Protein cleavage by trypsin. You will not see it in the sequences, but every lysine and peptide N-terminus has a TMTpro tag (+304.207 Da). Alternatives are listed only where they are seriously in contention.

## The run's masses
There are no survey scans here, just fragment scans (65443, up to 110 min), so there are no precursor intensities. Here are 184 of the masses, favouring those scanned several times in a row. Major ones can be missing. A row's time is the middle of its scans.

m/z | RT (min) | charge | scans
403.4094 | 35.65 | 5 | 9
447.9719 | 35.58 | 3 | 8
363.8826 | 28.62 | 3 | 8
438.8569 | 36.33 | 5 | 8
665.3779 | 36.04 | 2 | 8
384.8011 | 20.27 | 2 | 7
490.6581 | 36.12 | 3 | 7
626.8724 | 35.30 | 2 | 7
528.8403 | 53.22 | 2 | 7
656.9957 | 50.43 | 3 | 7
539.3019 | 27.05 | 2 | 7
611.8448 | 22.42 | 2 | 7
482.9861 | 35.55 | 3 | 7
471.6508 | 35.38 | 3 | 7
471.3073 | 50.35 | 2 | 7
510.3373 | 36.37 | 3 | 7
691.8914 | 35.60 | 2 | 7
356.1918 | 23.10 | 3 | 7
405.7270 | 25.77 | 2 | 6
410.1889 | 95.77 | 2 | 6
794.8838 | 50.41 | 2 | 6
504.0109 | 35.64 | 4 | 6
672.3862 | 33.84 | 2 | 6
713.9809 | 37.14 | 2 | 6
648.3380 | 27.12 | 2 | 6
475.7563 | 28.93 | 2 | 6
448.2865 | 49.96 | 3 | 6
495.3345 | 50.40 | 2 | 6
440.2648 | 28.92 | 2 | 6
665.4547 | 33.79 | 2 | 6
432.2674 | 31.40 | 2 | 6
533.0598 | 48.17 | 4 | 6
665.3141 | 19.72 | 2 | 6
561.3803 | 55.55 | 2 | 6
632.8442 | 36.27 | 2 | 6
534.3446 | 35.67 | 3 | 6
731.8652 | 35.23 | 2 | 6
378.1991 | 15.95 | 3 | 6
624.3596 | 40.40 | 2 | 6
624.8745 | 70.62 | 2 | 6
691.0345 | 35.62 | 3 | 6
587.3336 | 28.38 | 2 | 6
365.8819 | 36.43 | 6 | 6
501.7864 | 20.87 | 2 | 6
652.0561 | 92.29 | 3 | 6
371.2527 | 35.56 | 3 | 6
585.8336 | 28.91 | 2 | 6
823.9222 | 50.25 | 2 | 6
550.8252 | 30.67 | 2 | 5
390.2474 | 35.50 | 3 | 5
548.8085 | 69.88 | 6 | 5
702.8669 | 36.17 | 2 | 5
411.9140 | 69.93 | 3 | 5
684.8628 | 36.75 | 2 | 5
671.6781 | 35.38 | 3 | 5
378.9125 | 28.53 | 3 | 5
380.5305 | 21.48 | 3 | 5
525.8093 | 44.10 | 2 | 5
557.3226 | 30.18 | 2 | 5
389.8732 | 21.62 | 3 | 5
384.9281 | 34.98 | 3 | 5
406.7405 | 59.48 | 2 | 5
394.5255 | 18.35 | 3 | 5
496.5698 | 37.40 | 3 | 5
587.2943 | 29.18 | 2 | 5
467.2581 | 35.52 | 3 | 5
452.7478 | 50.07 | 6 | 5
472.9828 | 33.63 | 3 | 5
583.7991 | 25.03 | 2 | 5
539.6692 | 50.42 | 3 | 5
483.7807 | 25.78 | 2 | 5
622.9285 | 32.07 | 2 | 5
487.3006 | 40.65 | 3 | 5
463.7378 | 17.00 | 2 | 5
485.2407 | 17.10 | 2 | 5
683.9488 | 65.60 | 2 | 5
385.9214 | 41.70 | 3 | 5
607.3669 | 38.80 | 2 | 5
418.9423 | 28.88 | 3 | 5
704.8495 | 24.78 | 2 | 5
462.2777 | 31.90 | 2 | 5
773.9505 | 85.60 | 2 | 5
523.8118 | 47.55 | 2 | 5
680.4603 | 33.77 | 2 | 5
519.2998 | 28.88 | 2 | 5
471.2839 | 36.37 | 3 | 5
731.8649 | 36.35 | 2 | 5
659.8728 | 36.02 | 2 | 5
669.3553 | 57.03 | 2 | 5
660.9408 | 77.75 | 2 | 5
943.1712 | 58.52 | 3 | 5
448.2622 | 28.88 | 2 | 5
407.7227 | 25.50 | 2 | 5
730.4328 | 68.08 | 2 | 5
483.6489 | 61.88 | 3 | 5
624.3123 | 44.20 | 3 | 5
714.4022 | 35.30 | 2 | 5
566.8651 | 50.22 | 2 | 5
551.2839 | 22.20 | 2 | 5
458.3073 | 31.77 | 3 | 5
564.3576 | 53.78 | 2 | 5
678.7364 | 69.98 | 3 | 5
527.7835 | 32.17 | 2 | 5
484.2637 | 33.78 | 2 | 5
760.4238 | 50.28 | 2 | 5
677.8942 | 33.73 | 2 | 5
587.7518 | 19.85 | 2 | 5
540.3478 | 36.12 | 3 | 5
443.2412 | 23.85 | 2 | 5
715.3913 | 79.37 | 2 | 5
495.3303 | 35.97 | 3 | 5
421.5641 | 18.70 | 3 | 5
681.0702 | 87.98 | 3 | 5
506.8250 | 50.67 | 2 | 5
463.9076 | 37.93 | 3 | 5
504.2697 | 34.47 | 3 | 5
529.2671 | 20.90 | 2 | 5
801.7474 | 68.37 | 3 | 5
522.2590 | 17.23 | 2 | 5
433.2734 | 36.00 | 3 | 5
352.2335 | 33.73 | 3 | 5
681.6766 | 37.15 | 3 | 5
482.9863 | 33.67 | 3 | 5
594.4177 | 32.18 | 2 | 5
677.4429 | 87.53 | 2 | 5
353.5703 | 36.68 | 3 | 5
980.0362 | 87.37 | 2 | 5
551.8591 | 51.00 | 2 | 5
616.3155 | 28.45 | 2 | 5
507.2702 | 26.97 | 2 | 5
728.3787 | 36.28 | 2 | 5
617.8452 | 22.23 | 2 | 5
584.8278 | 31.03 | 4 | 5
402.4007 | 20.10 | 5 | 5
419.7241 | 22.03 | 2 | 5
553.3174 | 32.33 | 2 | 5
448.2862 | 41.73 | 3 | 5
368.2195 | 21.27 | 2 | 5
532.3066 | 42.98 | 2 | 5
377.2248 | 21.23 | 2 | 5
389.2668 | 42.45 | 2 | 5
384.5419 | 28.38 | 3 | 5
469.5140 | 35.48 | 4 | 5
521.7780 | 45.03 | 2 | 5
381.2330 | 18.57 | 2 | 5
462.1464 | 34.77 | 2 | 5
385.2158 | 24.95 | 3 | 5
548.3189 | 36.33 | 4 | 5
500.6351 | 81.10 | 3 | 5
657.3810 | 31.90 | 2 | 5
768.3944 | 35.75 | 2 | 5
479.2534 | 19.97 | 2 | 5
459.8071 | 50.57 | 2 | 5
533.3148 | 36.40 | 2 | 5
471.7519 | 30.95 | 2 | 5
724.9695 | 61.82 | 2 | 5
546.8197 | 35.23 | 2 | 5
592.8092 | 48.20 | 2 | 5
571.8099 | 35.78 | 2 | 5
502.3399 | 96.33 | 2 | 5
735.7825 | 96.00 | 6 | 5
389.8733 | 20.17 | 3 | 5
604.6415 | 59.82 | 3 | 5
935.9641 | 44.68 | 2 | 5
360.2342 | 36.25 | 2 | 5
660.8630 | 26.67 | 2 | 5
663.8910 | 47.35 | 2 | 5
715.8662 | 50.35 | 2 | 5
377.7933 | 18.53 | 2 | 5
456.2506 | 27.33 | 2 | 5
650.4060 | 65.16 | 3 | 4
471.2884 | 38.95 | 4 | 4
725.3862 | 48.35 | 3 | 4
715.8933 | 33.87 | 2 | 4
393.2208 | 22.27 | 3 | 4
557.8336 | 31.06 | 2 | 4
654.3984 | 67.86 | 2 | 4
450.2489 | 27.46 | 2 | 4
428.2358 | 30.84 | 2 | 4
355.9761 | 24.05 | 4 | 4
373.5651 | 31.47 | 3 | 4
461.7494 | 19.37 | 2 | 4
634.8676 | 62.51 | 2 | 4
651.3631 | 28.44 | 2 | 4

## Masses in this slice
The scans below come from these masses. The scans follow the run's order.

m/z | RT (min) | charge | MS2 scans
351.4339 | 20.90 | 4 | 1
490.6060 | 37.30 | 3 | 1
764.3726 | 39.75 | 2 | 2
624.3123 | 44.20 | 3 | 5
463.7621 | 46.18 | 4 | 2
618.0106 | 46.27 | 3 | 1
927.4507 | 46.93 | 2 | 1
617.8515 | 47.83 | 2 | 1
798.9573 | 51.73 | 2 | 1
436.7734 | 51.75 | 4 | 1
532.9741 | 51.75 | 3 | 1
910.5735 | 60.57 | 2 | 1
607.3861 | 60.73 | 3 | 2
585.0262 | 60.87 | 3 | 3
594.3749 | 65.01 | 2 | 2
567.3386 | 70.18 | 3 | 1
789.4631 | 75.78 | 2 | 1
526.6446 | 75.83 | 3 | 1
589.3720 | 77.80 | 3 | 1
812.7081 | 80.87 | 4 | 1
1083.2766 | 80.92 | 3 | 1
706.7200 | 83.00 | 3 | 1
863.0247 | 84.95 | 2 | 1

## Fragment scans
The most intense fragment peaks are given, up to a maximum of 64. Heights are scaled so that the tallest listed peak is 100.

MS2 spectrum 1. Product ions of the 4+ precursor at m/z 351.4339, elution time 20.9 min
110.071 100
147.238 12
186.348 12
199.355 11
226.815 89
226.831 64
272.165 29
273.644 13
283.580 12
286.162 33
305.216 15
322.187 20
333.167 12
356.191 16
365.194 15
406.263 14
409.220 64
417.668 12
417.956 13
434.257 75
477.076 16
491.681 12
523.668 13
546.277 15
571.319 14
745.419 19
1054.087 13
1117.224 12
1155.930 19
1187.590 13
Proposed sequence: EHASQHSFR (prob. 99%)
Peak annotations: 322.187 y_2+, 409.220 y_3+, 546.277 y_4+, 273.644 y_4++, 434.257 b_1+, 571.319 b_2+, 286.162 b_2++, 365.194 b_4++, 356.191 b_4-H2O++, 406.263 a_1+, 110.071 imm H, 305.216 whole tag

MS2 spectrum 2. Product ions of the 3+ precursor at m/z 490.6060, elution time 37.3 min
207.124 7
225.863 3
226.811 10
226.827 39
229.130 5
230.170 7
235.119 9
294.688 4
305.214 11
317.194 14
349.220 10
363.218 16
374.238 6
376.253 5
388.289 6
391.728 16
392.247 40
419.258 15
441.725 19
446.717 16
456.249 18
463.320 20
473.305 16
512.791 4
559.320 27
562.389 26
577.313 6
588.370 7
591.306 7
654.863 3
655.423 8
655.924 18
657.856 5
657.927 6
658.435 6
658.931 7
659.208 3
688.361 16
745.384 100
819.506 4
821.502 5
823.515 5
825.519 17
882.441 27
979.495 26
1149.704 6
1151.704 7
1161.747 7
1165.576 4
Proposed sequence: SVPHGEIEAAR (prob. 99%)
Peak annotations: 317.194 y_3+, 559.320 y_5+, 688.361 y_6+, 745.384 y_7+, 882.441 y_8+, 441.725 y_8++, 979.495 y_9+, 392.247 b_1+, 588.370 b_3+, 363.218 b_4++, 391.728 b_5++, 456.249 b_6++, 512.791 b_7++, 577.313 b_8++, 229.130 y_2-NH3+, 473.305 b_2-H2O+, 463.320 a_2+, 207.124 int(PH-CO), 235.119 int(PH), 305.214 whole tag

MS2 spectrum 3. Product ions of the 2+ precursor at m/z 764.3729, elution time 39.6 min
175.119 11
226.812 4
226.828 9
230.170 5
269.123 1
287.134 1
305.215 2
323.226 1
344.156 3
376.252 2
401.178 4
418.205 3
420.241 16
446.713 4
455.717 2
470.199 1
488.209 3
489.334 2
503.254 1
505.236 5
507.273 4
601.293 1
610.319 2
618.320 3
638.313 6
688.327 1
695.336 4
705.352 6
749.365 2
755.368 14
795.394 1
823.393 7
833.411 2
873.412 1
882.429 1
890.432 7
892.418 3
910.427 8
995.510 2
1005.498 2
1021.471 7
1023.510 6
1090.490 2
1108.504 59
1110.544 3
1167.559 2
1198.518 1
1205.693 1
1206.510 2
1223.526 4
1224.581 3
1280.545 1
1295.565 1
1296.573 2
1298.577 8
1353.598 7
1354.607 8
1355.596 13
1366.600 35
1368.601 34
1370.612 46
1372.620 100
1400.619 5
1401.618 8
Proposed sequence: DSMGQSLSGGER (prob. 99%)
Peak annotations: 175.119 y_1+, 418.205 y_4+, 505.236 y_5+, 618.320 y_6+, 705.352 y_7+, 833.411 y_8+, 890.432 y_9+, 1021.471 y_10+, 1108.504 y_11+, 420.241 b_1+, 507.273 b_2+, 638.313 b_3+, 695.336 b_4+, 823.393 b_5+, 910.427 b_6+, 1023.510 b_7+, 1110.544 b_8+, 1167.559 b_9+, 1224.581 b_10+, 287.134 y_2-NH3+, 344.156 y_3-NH3+, 401.178 y_4-NH3+, 488.209 y_5-NH3+, 601.293 y_6-NH3+, 688.327 y_7-NH3+, 873.412 y_9-NH3+, 1090.490 y_11-H2O+, 892.418 b_6-H2O+, 1005.498 b_7-H2O+, 610.319 a_3+, 795.394 a_5+, 882.429 a_6+, 995.510 a_7+, 755.368 precursor-H2O++, 305.215 whole tag

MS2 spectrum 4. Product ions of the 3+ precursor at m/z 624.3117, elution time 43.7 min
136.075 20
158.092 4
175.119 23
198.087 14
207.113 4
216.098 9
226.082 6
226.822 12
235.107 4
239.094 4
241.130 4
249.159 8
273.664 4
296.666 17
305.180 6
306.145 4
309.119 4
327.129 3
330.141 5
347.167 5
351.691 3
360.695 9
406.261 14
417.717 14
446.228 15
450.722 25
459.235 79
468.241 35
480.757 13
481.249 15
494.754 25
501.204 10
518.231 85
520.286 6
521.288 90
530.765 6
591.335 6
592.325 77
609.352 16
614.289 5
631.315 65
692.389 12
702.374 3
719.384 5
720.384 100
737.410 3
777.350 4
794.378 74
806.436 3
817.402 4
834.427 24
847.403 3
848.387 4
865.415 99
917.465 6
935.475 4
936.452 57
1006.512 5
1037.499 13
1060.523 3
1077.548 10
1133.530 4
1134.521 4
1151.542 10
Proposed sequence: TDAQNTAAYIGNGDR (prob. 99%)
Peak annotations: 175.119 y_1+, 347.167 y_3+, 518.231 y_5+, 631.315 y_6+, 794.378 y_7+, 865.415 y_8+, 936.452 y_9+, 1037.499 y_10+, 1151.542 y_11+, 406.261 b_1+, 521.288 b_2+, 592.325 b_3+, 720.384 b_4+, 834.427 b_5+, 935.475 b_6+, 1006.512 b_7+, 1077.548 b_8+, 158.092 y_1-NH3+, 330.141 y_3-NH3+, 501.204 y_5-NH3+, 614.289 y_6-NH3+, 777.350 y_7-NH3+, 847.403 y_8-H2O+, 848.387 y_8-NH3+, 1133.530 y_11-H2O+, 1134.521 y_11-NH3+, 702.374 b_4-H2O+, 817.402 b_5-NH3+, 917.465 b_6-H2O+, 1060.523 b_8-NH3+, 692.389 a_4+, 806.436 a_5+, 198.087 int(NT-H2O), 207.113 int(AY-CO), 216.098 int(NT), 235.107 int(AY), 306.145 int(AAY), 136.075 imm Y

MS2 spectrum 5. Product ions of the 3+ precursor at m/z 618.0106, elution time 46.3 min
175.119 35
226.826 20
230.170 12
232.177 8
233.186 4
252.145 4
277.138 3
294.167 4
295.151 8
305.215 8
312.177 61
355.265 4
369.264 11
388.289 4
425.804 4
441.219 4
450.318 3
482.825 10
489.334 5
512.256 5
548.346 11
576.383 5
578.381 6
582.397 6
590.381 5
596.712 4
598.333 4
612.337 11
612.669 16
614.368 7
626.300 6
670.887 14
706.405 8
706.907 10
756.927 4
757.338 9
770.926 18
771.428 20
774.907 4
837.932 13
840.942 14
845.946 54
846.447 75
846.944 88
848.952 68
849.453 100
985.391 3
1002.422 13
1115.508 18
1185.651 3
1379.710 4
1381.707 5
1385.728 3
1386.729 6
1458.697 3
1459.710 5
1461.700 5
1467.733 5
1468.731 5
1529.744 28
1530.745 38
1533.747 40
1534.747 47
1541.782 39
Proposed sequence: KLNMMNAEHR (prob. 99%)
Peak annotations: 175.119 y_1+, 312.177 y_2+, 441.219 y_3+, 512.256 y_4+, 626.300 y_5+, 757.338 y_6+, 1002.422 y_8+, 1115.508 y_9+, 369.264 b_1++, 425.804 b_2++, 482.825 b_3++, 548.346 b_4++, 670.887 b_6++, 706.405 b_7++, 770.926 b_8++, 294.167 y_2-H2O+, 295.151 y_2-NH3+, 985.391 y_8-NH3+, 612.337 precursor-NH3+++, 305.215 whole tag, 612.669 precursor-NH3+++ M+1, 706.907 b_7++ M+1, 771.428 b_8++ M+1

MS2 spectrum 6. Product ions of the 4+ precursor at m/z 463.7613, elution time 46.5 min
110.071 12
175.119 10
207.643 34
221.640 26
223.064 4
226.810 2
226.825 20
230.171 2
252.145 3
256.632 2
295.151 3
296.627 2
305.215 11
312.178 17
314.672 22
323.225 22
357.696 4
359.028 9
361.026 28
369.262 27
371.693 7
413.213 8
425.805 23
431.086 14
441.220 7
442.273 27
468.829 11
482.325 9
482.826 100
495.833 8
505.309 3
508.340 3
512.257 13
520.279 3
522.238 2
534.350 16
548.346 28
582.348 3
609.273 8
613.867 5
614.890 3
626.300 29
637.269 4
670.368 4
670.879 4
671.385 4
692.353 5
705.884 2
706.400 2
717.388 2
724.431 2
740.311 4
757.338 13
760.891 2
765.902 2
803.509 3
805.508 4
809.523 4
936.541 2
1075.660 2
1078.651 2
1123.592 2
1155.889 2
Same neutral mass as scan 5, in a different charge state and at about the same time. Shared peaks include that scan's b_4++, b_7++, y_1+, y_2+, y_3+, y_4+, y_5+ and y_6+.
Proposed sequence: KLNMMNAEHR (prob. 99%)
Peak annotations: 175.119 y_1+, 312.178 y_2+, 441.220 y_3+, 512.257 y_4+, 256.632 y_4++, 626.300 y_5+, 757.338 y_6+, 369.262 b_1++, 425.805 b_2++, 482.826 b_3++, 548.346 b_4++, 613.867 b_5++, 706.400 b_7++, 295.151 y_2-NH3+, 609.273 y_5-NH3+, 740.311 y_6-NH3+, 1078.651 b_4-NH3+, 110.071 imm H, 305.215 whole tag

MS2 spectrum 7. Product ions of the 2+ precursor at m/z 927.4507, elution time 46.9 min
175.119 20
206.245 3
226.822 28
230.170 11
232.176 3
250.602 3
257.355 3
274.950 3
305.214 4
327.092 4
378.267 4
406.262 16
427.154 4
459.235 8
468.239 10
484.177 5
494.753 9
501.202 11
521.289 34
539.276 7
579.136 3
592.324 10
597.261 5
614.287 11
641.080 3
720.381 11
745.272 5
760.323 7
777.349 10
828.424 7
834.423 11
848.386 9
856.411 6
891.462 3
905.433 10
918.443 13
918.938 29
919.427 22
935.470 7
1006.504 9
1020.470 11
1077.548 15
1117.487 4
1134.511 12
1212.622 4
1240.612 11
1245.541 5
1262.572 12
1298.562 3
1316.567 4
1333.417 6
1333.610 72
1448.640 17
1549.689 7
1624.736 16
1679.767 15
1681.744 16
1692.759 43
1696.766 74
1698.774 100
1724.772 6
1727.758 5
Compared with scan 4, this peptide measures about 17.03 Da lighter. Shared peaks include that scan's b_2+, b_3+, b_4+, b_5+, b_6+, b_7+, b_8+ and y_1+. Moved by the same mass: that scan's y_5+ to 501.202, y_6+ to 614.287, y_7+ to 777.349, y_8+ to 848.386, y_9+ to 919.427.
Proposed sequence: TDAQNTAAYIGN(-nh3)GDR (prob. 70%)
Peak annotations: 175.119 y_1+, 501.202 y_5+, 614.287 y_6+, 777.349 y_7+, 848.386 y_8+, 919.427 y_9+, 1020.470 y_10+, 1134.511 y_11+, 1262.572 y_12+, 1333.610 y_13+, 1448.640 y_14+, 406.262 b_1+, 521.289 b_2+, 592.324 b_3+, 720.381 b_4+, 834.423 b_5+, 935.470 b_6+, 1006.504 b_7+, 1077.548 b_8+, 1240.612 b_9+, 1679.767 b_14+, 427.154 y_4-NH3+, 484.177 y_5-NH3+, 597.261 y_6-NH3+, 760.323 y_7-NH3+, 1117.487 y_11-NH3+, 1245.541 y_12-NH3+, 1316.567 y_13-NH3+, 378.267 a_1+, 918.443 precursor-H2O++, 918.938 precursor-NH3++, 327.092 int(GN(-nh3)GD), 305.214 whole tag

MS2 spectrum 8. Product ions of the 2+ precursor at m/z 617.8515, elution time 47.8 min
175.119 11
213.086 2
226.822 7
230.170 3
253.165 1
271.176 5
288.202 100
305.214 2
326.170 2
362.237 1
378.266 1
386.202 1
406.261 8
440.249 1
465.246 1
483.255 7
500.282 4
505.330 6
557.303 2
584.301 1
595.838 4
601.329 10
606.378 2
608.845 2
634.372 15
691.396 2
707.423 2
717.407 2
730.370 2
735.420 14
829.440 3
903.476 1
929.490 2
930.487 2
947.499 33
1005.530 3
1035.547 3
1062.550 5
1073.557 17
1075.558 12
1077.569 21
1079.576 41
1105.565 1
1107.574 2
Proposed sequence: TVETPDLR (prob. 99%)
Peak annotations: 175.119 y_1+, 288.202 y_2+, 500.282 y_4+, 601.329 y_5+, 730.370 y_6+, 829.440 y_7+, 406.261 b_1+, 505.330 b_2+, 634.372 b_3+, 735.420 b_4+, 947.499 b_6+, 271.176 y_2-NH3+, 386.202 y_3-NH3+, 483.255 y_4-NH3+, 584.301 y_5-NH3+, 717.407 b_4-H2O+, 929.490 b_6-H2O+, 378.266 a_1+, 606.378 a_3+, 707.423 a_4+, 608.845 precursor-H2O++, 213.086 int(PD), 326.170 int(PDL), 305.214 whole tag

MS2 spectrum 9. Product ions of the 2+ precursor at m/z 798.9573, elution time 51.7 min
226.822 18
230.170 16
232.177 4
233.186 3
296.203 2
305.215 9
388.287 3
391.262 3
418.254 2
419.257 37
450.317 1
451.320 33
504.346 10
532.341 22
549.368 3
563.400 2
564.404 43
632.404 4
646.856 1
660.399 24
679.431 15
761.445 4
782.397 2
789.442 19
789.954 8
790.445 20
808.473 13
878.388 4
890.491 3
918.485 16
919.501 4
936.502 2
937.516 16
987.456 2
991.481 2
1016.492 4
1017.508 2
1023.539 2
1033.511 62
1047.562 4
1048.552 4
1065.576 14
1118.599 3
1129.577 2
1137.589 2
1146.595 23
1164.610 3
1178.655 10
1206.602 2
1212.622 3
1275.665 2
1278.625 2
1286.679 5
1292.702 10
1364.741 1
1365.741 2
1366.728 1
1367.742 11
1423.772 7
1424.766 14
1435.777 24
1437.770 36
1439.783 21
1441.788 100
Proposed sequence: NLQEEDIK (prob. 99%)
Peak annotations: 451.320 y_1+, 564.404 y_2+, 679.431 y_3+, 808.473 y_4+, 937.516 y_5+, 1065.576 y_6+, 1178.655 y_7+, 419.257 b_1+, 532.341 b_2+, 660.399 b_3+, 789.442 b_4+, 918.485 b_5+, 1033.511 b_6+, 1146.595 b_7+, 919.501 y_5-H2O+, 1047.562 y_6-H2O+, 1048.552 y_6-NH3+, 1016.492 b_6-NH3+, 1129.577 b_7-NH3+, 391.262 a_1+, 504.346 a_2+, 632.404 a_3+, 761.445 a_4+, 890.491 a_5+, 1118.599 a_7+, 789.954 precursor-H2O++, 790.445 precursor-NH3++, 305.215 whole tag

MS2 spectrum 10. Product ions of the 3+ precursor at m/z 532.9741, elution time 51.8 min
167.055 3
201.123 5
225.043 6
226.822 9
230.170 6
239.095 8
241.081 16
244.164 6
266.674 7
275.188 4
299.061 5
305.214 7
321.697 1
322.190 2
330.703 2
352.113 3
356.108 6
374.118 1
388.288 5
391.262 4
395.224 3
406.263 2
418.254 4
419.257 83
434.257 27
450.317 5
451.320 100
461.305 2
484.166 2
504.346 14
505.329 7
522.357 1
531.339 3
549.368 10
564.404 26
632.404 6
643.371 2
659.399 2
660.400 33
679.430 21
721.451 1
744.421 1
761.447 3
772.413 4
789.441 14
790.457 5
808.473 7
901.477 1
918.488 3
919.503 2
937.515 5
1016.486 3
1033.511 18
Same neutral mass as scan 9, in a different charge state and at about the same time. The peaks in common include scan 9's b_4+, b_5+, b_6+, y_1+, y_2+, y_3+, y_4+ and y_5+.
Proposed sequence: NLQEEDIK (prob. 99%)
Peak annotations: 451.320 y_1+, 564.404 y_2+, 679.430 y_3+, 808.473 y_4+, 937.515 y_5+, 419.257 b_1+, 660.400 b_3+, 789.441 b_4+, 918.488 b_5+, 1033.511 b_6+, 790.457 y_4-H2O+, 919.503 y_5-H2O+, 643.371 b_3-NH3+, 772.413 b_4-NH3+, 1016.486 b_6-NH3+, 391.262 a_1+, 504.346 a_2+, 632.404 a_3+, 761.447 a_4+, 356.108 int(EED-H2O), 374.118 int(EED), 305.214 whole tag

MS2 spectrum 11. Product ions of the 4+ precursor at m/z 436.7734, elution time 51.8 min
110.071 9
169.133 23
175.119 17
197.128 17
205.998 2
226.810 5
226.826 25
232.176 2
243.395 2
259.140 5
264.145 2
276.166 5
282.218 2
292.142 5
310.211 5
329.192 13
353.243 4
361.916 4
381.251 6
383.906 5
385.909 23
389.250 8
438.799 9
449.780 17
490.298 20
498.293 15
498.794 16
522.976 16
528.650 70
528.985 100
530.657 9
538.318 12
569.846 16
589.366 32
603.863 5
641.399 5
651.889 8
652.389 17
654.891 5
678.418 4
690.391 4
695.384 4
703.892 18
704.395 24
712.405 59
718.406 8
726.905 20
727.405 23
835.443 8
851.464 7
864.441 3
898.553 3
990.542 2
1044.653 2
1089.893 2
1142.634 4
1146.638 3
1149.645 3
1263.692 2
Proposed sequence: KRFDVTLTR (prob. 99%)
Peak annotations: 175.119 y_1+, 276.166 y_2+, 389.250 y_3+, 490.298 y_4+, 589.366 y_5+, 704.395 y_6+, 851.464 y_7+, 385.909 b_4+++, 678.418 b_6++, 259.140 y_2-NH3+, 990.542 y_8-NH3+, 438.799 b_2-NH3++, 569.846 b_4-NH3++

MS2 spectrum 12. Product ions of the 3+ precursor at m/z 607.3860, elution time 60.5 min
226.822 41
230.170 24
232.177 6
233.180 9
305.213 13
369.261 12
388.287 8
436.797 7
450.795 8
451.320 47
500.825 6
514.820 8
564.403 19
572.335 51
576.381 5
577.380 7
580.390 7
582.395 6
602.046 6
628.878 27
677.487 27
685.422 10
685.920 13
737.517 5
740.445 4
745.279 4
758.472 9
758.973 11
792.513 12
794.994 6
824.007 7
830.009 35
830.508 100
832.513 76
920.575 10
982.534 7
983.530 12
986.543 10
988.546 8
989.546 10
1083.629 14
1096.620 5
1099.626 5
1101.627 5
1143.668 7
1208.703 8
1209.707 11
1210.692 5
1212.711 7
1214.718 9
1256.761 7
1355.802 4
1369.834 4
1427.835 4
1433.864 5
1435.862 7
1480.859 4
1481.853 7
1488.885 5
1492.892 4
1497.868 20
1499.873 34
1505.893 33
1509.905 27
Proposed sequence: KYQDLIK (prob. 99%)
Peak annotations: 451.320 y_1+, 564.403 y_2+, 677.487 y_3+, 792.513 y_4+, 920.575 y_5+, 1083.629 y_6+, 737.517 b_1+, 369.261 b_1++, 450.795 b_2++, 514.820 b_3++, 1143.668 b_4+, 572.335 b_4++, 1256.761 b_5+, 628.878 b_5++, 1369.834 b_6+, 685.422 b_6++, 305.213 whole tag, 685.920 b_6++ M+1

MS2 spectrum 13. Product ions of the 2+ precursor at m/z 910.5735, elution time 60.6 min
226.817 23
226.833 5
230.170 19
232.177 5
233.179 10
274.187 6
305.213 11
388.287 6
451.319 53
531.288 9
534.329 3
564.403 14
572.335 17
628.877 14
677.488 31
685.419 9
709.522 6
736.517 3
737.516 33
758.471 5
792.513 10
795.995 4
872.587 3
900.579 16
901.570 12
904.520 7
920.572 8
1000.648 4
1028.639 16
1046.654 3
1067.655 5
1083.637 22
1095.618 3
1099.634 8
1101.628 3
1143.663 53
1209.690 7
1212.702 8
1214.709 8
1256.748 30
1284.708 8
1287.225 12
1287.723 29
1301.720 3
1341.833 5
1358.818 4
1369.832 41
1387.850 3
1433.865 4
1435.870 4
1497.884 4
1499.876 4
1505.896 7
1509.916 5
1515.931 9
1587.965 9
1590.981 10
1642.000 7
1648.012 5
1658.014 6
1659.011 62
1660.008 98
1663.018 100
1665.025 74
Same neutral mass as scan 12, in a different charge state and at about the same time. The peaks in common include that scan's b_6+, b_6++, y_1+, y_2+, y_3+, y_4+, y_5+ and y_6+.
Proposed sequence: KYQDLIK (prob. 99%)
Peak annotations: 451.319 y_1+, 564.403 y_2+, 677.488 y_3+, 792.513 y_4+, 920.572 y_5+, 1083.637 y_6+, 737.516 b_1+, 900.579 b_2+, 1028.639 b_3+, 1143.663 b_4+, 572.335 b_4++, 1256.748 b_5+, 628.877 b_5++, 1369.832 b_6+, 685.419 b_6++, 709.522 a_1+, 872.587 a_2+, 1000.648 a_3+, 1341.833 a_6+, 901.570 precursor-H2O++, 305.213 whole tag

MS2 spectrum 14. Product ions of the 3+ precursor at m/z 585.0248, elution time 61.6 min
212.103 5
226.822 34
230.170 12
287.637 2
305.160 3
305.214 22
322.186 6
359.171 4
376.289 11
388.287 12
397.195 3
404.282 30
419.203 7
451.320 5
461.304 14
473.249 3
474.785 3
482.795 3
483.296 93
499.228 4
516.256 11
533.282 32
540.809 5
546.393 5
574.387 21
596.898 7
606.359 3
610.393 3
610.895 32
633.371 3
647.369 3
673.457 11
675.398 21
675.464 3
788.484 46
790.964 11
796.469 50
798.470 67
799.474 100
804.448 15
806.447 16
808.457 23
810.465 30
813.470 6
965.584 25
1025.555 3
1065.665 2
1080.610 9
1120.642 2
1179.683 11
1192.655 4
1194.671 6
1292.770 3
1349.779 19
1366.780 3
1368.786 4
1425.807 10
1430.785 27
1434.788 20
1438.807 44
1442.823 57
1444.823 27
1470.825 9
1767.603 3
Proposed sequence: VGLVDKPNFR (prob. 99%)
Peak annotations: 322.186 y_2+, 533.282 y_4+, 965.584 y_5+, 483.296 y_5++, 1080.610 y_6+, 540.809 y_6++, 1179.683 y_7+, 1292.770 y_8+, 1349.779 y_9+, 675.398 y_9++, 404.282 b_1+, 461.304 b_2+, 574.387 b_3+, 673.457 b_4+, 788.484 b_5+, 610.895 b_6++, 305.160 y_2-NH3+, 419.203 y_3-NH3+, 516.256 y_4-NH3+, 474.785 y_5-NH3++, 376.289 a_1+, 546.393 a_3+, 359.171 int(PNF), 305.214 whole tag

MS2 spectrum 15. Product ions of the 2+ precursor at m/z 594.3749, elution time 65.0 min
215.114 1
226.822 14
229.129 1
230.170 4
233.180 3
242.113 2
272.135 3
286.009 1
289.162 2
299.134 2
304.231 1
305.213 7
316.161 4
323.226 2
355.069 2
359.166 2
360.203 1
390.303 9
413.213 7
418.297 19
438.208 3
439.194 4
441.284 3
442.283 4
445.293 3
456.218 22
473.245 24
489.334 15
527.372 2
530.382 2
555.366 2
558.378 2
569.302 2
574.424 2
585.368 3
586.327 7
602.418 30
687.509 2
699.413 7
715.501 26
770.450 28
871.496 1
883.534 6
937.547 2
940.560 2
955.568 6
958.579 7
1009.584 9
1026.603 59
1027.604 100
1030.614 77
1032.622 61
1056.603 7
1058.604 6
Proposed sequence: IALIPSGGR (prob. 99%)
Peak annotations: 289.162 y_3+, 473.245 y_5+, 586.327 y_6+, 699.413 y_7+, 770.450 y_8+, 418.297 b_1+, 489.334 b_2+, 602.418 b_3+, 715.501 b_4+, 215.114 y_2-NH3+, 272.135 y_3-NH3+, 359.166 y_4-NH3+, 456.218 y_5-NH3+, 569.302 y_6-NH3+, 390.303 a_1+, 574.424 a_3+, 687.509 a_4+, 585.368 precursor-H2O++, 242.113 int(PSG), 299.134 int(PSGG), 305.213 whole tag

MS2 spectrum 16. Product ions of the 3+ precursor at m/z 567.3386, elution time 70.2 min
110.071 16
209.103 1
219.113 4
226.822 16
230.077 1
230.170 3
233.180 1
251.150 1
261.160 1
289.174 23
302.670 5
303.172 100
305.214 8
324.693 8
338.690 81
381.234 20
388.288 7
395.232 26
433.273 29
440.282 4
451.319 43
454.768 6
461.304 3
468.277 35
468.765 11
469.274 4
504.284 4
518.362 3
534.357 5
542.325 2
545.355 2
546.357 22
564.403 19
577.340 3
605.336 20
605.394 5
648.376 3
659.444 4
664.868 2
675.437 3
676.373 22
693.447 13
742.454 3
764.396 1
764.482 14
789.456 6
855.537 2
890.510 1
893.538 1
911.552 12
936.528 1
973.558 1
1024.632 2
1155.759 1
Proposed sequence: YHAIFAEIK (prob. 99%)
Peak annotations: 451.319 y_1+, 564.403 y_2+, 693.447 y_3+, 764.482 y_4+, 911.552 y_5+, 1024.632 y_6+, 468.277 b_1+, 605.336 b_2+, 303.172 b_2++, 676.373 b_3+, 338.690 b_3++, 789.456 b_4+, 395.232 b_4++, 936.528 b_5+, 468.765 b_5++, 504.284 b_6++, 675.437 y_3-H2O+, 893.538 y_5-H2O+, 440.282 a_1+, 577.340 a_2+, 648.376 a_3+, 209.103 int(HA), 219.113 int(FA), 261.160 int(IF), 110.071 imm H, 305.214 whole tag

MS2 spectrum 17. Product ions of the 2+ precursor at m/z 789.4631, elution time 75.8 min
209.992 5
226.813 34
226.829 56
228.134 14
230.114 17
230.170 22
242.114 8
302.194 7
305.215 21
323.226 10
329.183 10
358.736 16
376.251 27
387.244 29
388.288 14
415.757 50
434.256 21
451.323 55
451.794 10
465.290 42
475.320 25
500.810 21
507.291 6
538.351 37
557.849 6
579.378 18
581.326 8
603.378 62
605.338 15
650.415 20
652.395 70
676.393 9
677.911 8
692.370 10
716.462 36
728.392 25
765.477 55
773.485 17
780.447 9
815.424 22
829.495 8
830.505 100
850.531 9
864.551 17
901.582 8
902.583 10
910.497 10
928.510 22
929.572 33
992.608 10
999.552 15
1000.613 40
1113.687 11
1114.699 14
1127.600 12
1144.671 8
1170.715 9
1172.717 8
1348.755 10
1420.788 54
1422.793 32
Proposed sequence: EFFSIAQK (prob. 99%)
Peak annotations: 451.323 y_1+, 579.378 y_2+, 650.415 y_3+, 850.531 y_5+, 1144.671 y_7+, 434.256 b_1+, 581.326 b_2+, 728.392 b_3+, 815.424 b_4+, 928.510 b_5+, 999.552 b_6+, 1127.600 b_7+, 910.497 b_5-H2O+, 305.215 whole tag

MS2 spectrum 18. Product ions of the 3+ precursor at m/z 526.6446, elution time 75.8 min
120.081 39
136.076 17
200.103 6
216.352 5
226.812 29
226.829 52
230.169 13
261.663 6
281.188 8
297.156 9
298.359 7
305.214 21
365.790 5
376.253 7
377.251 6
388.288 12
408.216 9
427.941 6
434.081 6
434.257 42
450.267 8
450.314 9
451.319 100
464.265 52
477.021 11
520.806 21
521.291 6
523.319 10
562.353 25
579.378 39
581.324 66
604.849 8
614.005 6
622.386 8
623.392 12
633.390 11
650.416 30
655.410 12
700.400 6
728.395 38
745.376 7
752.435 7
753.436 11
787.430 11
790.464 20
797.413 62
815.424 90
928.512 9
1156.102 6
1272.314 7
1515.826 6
The same neutral mass as scan 17, in a different charge state and at about the same time. Shared peaks include scan 17's b_1+, b_2+, b_3+, b_4+, b_5+, y_1+, y_2+ and y_3+.
Proposed sequence: EFFSIAQK (prob. 99%)
Peak annotations: 451.319 y_1+, 579.378 y_2+, 650.416 y_3+, 434.257 b_1+, 581.324 b_2+, 728.395 b_3+, 815.424 b_4+, 928.512 b_5+, 562.353 y_2-NH3+, 633.390 y_3-NH3+, 797.413 b_4-H2O+, 700.400 a_3+, 787.430 a_4+, 200.103 int(AQ), 120.081 imm F, 305.214 whole tag

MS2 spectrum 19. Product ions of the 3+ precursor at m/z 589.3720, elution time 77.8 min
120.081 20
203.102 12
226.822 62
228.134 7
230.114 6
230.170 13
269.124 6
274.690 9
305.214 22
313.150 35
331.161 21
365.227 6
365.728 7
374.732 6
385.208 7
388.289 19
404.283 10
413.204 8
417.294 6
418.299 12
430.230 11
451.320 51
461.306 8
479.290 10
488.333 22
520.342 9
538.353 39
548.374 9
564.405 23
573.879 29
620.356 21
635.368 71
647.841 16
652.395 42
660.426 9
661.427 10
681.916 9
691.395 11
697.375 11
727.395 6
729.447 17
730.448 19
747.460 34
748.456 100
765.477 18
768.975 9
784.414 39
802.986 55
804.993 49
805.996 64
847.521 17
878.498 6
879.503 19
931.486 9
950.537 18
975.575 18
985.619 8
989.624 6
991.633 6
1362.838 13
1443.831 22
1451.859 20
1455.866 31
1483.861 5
Proposed sequence: VTDALIEKLR (prob. 90%)
Peak annotations: 538.353 y_6++, 573.879 y_7++, 1362.838 y_9+, 681.916 y_9++, 404.283 b_1+, 620.356 b_3+, 691.395 b_4+, 305.214 whole tag

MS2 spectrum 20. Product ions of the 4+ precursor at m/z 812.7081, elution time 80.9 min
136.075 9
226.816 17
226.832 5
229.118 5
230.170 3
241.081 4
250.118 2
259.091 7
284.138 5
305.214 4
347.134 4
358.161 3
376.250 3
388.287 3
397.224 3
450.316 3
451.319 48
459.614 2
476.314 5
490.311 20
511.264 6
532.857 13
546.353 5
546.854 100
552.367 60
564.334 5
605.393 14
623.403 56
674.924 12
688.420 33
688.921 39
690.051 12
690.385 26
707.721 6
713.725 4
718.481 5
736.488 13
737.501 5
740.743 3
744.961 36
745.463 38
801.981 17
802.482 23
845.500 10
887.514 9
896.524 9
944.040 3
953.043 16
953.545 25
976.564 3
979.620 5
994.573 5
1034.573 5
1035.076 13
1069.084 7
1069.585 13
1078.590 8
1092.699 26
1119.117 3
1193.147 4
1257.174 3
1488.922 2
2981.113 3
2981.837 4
Proposed sequence: KNQIPWINSTNYSVEEIATK (prob. 99%)
Peak annotations: 451.319 y_1+, 552.367 y_2+, 623.403 y_3+, 736.488 y_4+, 994.573 y_6+, 979.620 b_3+, 490.311 b_3++, 1092.699 b_4+, 546.854 b_4++, 688.420 b_6++, 1488.922 b_7+, 744.961 b_7++, 801.981 b_8++, 845.500 b_9++, 953.043 b_11++, 1034.573 b_12++, 605.393 y_3-H2O+, 718.481 y_4-H2O+, 976.564 y_6-H2O+, 887.514 b_10-NH3++, 944.040 b_11-H2O++, 1069.084 b_13-H2O++, 1069.585 b_13-NH3++, 1119.117 b_14-NH3++, 229.118 int(VE), 241.081 int(EE-H2O), 259.091 int(EE), 284.138 int(PW), 358.161 int(VEE), 397.224 int(IPW), 511.264 int(PWIN), 136.075 imm Y, 305.214 whole tag, 688.921 b_6++ M+1, 745.463 b_7++ M+1, 802.482 b_8++ M+1, 953.545 b_11++ M+1

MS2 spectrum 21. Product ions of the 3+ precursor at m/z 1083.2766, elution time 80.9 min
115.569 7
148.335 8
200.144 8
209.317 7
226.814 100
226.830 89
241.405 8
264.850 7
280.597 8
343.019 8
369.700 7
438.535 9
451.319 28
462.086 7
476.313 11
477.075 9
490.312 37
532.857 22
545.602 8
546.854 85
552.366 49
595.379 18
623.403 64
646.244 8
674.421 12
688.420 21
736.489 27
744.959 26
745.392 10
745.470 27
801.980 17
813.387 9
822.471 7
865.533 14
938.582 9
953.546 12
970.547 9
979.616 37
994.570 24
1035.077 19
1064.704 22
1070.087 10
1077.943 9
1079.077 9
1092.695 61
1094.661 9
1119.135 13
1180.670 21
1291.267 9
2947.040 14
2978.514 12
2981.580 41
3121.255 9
The same neutral mass as scan 20, at another charge and at about the same time. The peaks in common include that scan's b_6++, b_7++, b_8++, y_1+, y_2+, y_3+, y_4+ and y_6+.
Proposed sequence: KNQIPWINSTNYSVEEIATK (prob. 99%)
Peak annotations: 451.319 y_1+, 552.366 y_2+, 623.403 y_3+, 736.489 y_4+, 865.533 y_5+, 994.570 y_6+, 1180.670 y_8+, 979.616 b_3+, 490.312 b_3++, 1092.695 b_4+, 546.854 b_4++, 595.379 b_5++, 688.420 b_6++, 744.959 b_7++, 801.980 b_8++, 1064.704 a_4+

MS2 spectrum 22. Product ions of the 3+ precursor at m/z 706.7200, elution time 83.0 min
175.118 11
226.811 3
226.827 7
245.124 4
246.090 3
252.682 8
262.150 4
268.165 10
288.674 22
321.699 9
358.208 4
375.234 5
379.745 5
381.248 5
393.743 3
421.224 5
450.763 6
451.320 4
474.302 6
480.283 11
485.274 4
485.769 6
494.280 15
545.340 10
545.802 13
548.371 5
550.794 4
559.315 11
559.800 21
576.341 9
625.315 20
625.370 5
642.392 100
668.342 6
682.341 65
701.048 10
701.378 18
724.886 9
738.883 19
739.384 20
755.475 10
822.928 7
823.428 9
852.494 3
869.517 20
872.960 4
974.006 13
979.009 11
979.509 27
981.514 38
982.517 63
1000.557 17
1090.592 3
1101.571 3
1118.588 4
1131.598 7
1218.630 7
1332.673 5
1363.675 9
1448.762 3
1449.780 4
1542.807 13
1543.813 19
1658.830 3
Proposed sequence: RDPLNSMMNIPAVLSR (prob. 99%)
Peak annotations: 175.118 y_1+, 262.150 y_2+, 375.234 y_3+, 474.302 y_4+, 545.340 y_5+, 642.392 y_6+, 321.699 y_6++, 755.475 y_7+, 869.517 y_8+, 1000.557 y_9+, 1131.598 y_10+, 1218.630 y_11+, 1332.673 y_12+, 1542.807 y_14+, 576.341 b_2+, 288.674 b_2++, 393.743 b_4++, 450.763 b_5++, 494.280 b_6++, 1118.588 b_7+, 559.800 b_7++, 625.315 b_8++, 1363.675 b_9+, 682.341 b_9++, 738.883 b_10++, 822.928 b_12++, 245.124 y_2-NH3+, 358.208 y_3-NH3+, 625.370 y_6-NH3+, 852.494 y_8-NH3+, 559.315 b_2-NH3+, 485.274 b_6-H2O++, 485.769 b_6-NH3++, 1101.571 b_7-NH3+, 550.794 b_7-H2O++, 1090.592 a_7+, 701.048 precursor-NH3+++, 246.090 int(MN), 268.165 int(PAV), 381.248 int(IPAV), 701.378 precursor-NH3+++ M+1, 739.384 b_10++ M+1, 823.428 b_12++ M+1, 1543.813 y_14+ M+1

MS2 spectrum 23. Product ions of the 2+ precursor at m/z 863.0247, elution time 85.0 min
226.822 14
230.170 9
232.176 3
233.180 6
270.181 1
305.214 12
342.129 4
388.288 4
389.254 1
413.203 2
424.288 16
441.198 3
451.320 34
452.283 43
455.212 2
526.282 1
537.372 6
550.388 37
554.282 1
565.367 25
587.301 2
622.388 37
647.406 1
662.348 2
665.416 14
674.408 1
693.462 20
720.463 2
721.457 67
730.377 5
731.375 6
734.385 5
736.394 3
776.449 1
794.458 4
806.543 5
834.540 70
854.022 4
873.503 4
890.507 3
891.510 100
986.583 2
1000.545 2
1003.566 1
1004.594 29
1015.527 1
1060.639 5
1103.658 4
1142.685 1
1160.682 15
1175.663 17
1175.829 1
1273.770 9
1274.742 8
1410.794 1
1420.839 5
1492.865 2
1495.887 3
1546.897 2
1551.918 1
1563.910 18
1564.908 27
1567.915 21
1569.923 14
Proposed sequence: FLGVLPEDVK (prob. 99%)
Peak annotations: 451.320 y_1+, 550.388 y_2+, 665.416 y_3+, 794.458 y_4+, 891.510 y_5+, 1004.594 y_6+, 1103.658 y_7+, 1160.682 y_8+, 1273.770 y_9+, 452.283 b_1+, 565.367 b_2+, 622.388 b_3+, 721.457 b_4+, 834.540 b_5+, 1060.639 b_7+, 1175.663 b_8+, 1274.742 b_9+, 647.406 y_3-H2O+, 776.449 y_4-H2O+, 873.503 y_5-H2O+, 986.583 y_6-H2O+, 424.288 a_1+, 537.372 a_2+, 693.462 a_4+, 806.543 a_5+, 854.022 precursor-H2O++, 270.181 int(LGV), 342.129 int(PED), 441.198 int(PEDV), 455.212 int(LPED), 305.214 whole tag

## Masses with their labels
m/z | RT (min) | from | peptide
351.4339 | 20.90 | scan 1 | EHASQHSFR
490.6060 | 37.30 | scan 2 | SVPHGEIEAAR
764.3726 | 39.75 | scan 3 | DSMGQSLSGGER
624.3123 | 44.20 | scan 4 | TDAQNTAAYIGNGDR
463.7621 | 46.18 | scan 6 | KLNMMNAEHR
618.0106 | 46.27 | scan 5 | KLNMMNAEHR
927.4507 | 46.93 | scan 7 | TDAQNTAAYIGN(-nh3)GDR (uncertain)
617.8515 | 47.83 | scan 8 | TVETPDLR
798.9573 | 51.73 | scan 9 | NLQEEDIK
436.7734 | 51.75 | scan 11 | KRFDVTLTR
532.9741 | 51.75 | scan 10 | NLQEEDIK
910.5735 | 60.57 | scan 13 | KYQDLIK
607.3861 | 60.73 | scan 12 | KYQDLIK
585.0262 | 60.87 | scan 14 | VGLVDKPNFR
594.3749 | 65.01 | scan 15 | IALIPSGGR
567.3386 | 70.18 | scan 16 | YHAIFAEIK
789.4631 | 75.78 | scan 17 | EFFSIAQK
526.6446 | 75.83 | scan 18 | EFFSIAQK
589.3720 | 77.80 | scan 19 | VTDALIEKLR
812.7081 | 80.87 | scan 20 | KNQIPWINSTNYSVEEIATK
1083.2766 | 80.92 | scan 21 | KNQIPWINSTNYSVEEIATK
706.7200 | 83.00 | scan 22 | RDPLNSMMNIPAVLSR
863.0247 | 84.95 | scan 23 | FLGVLPEDVK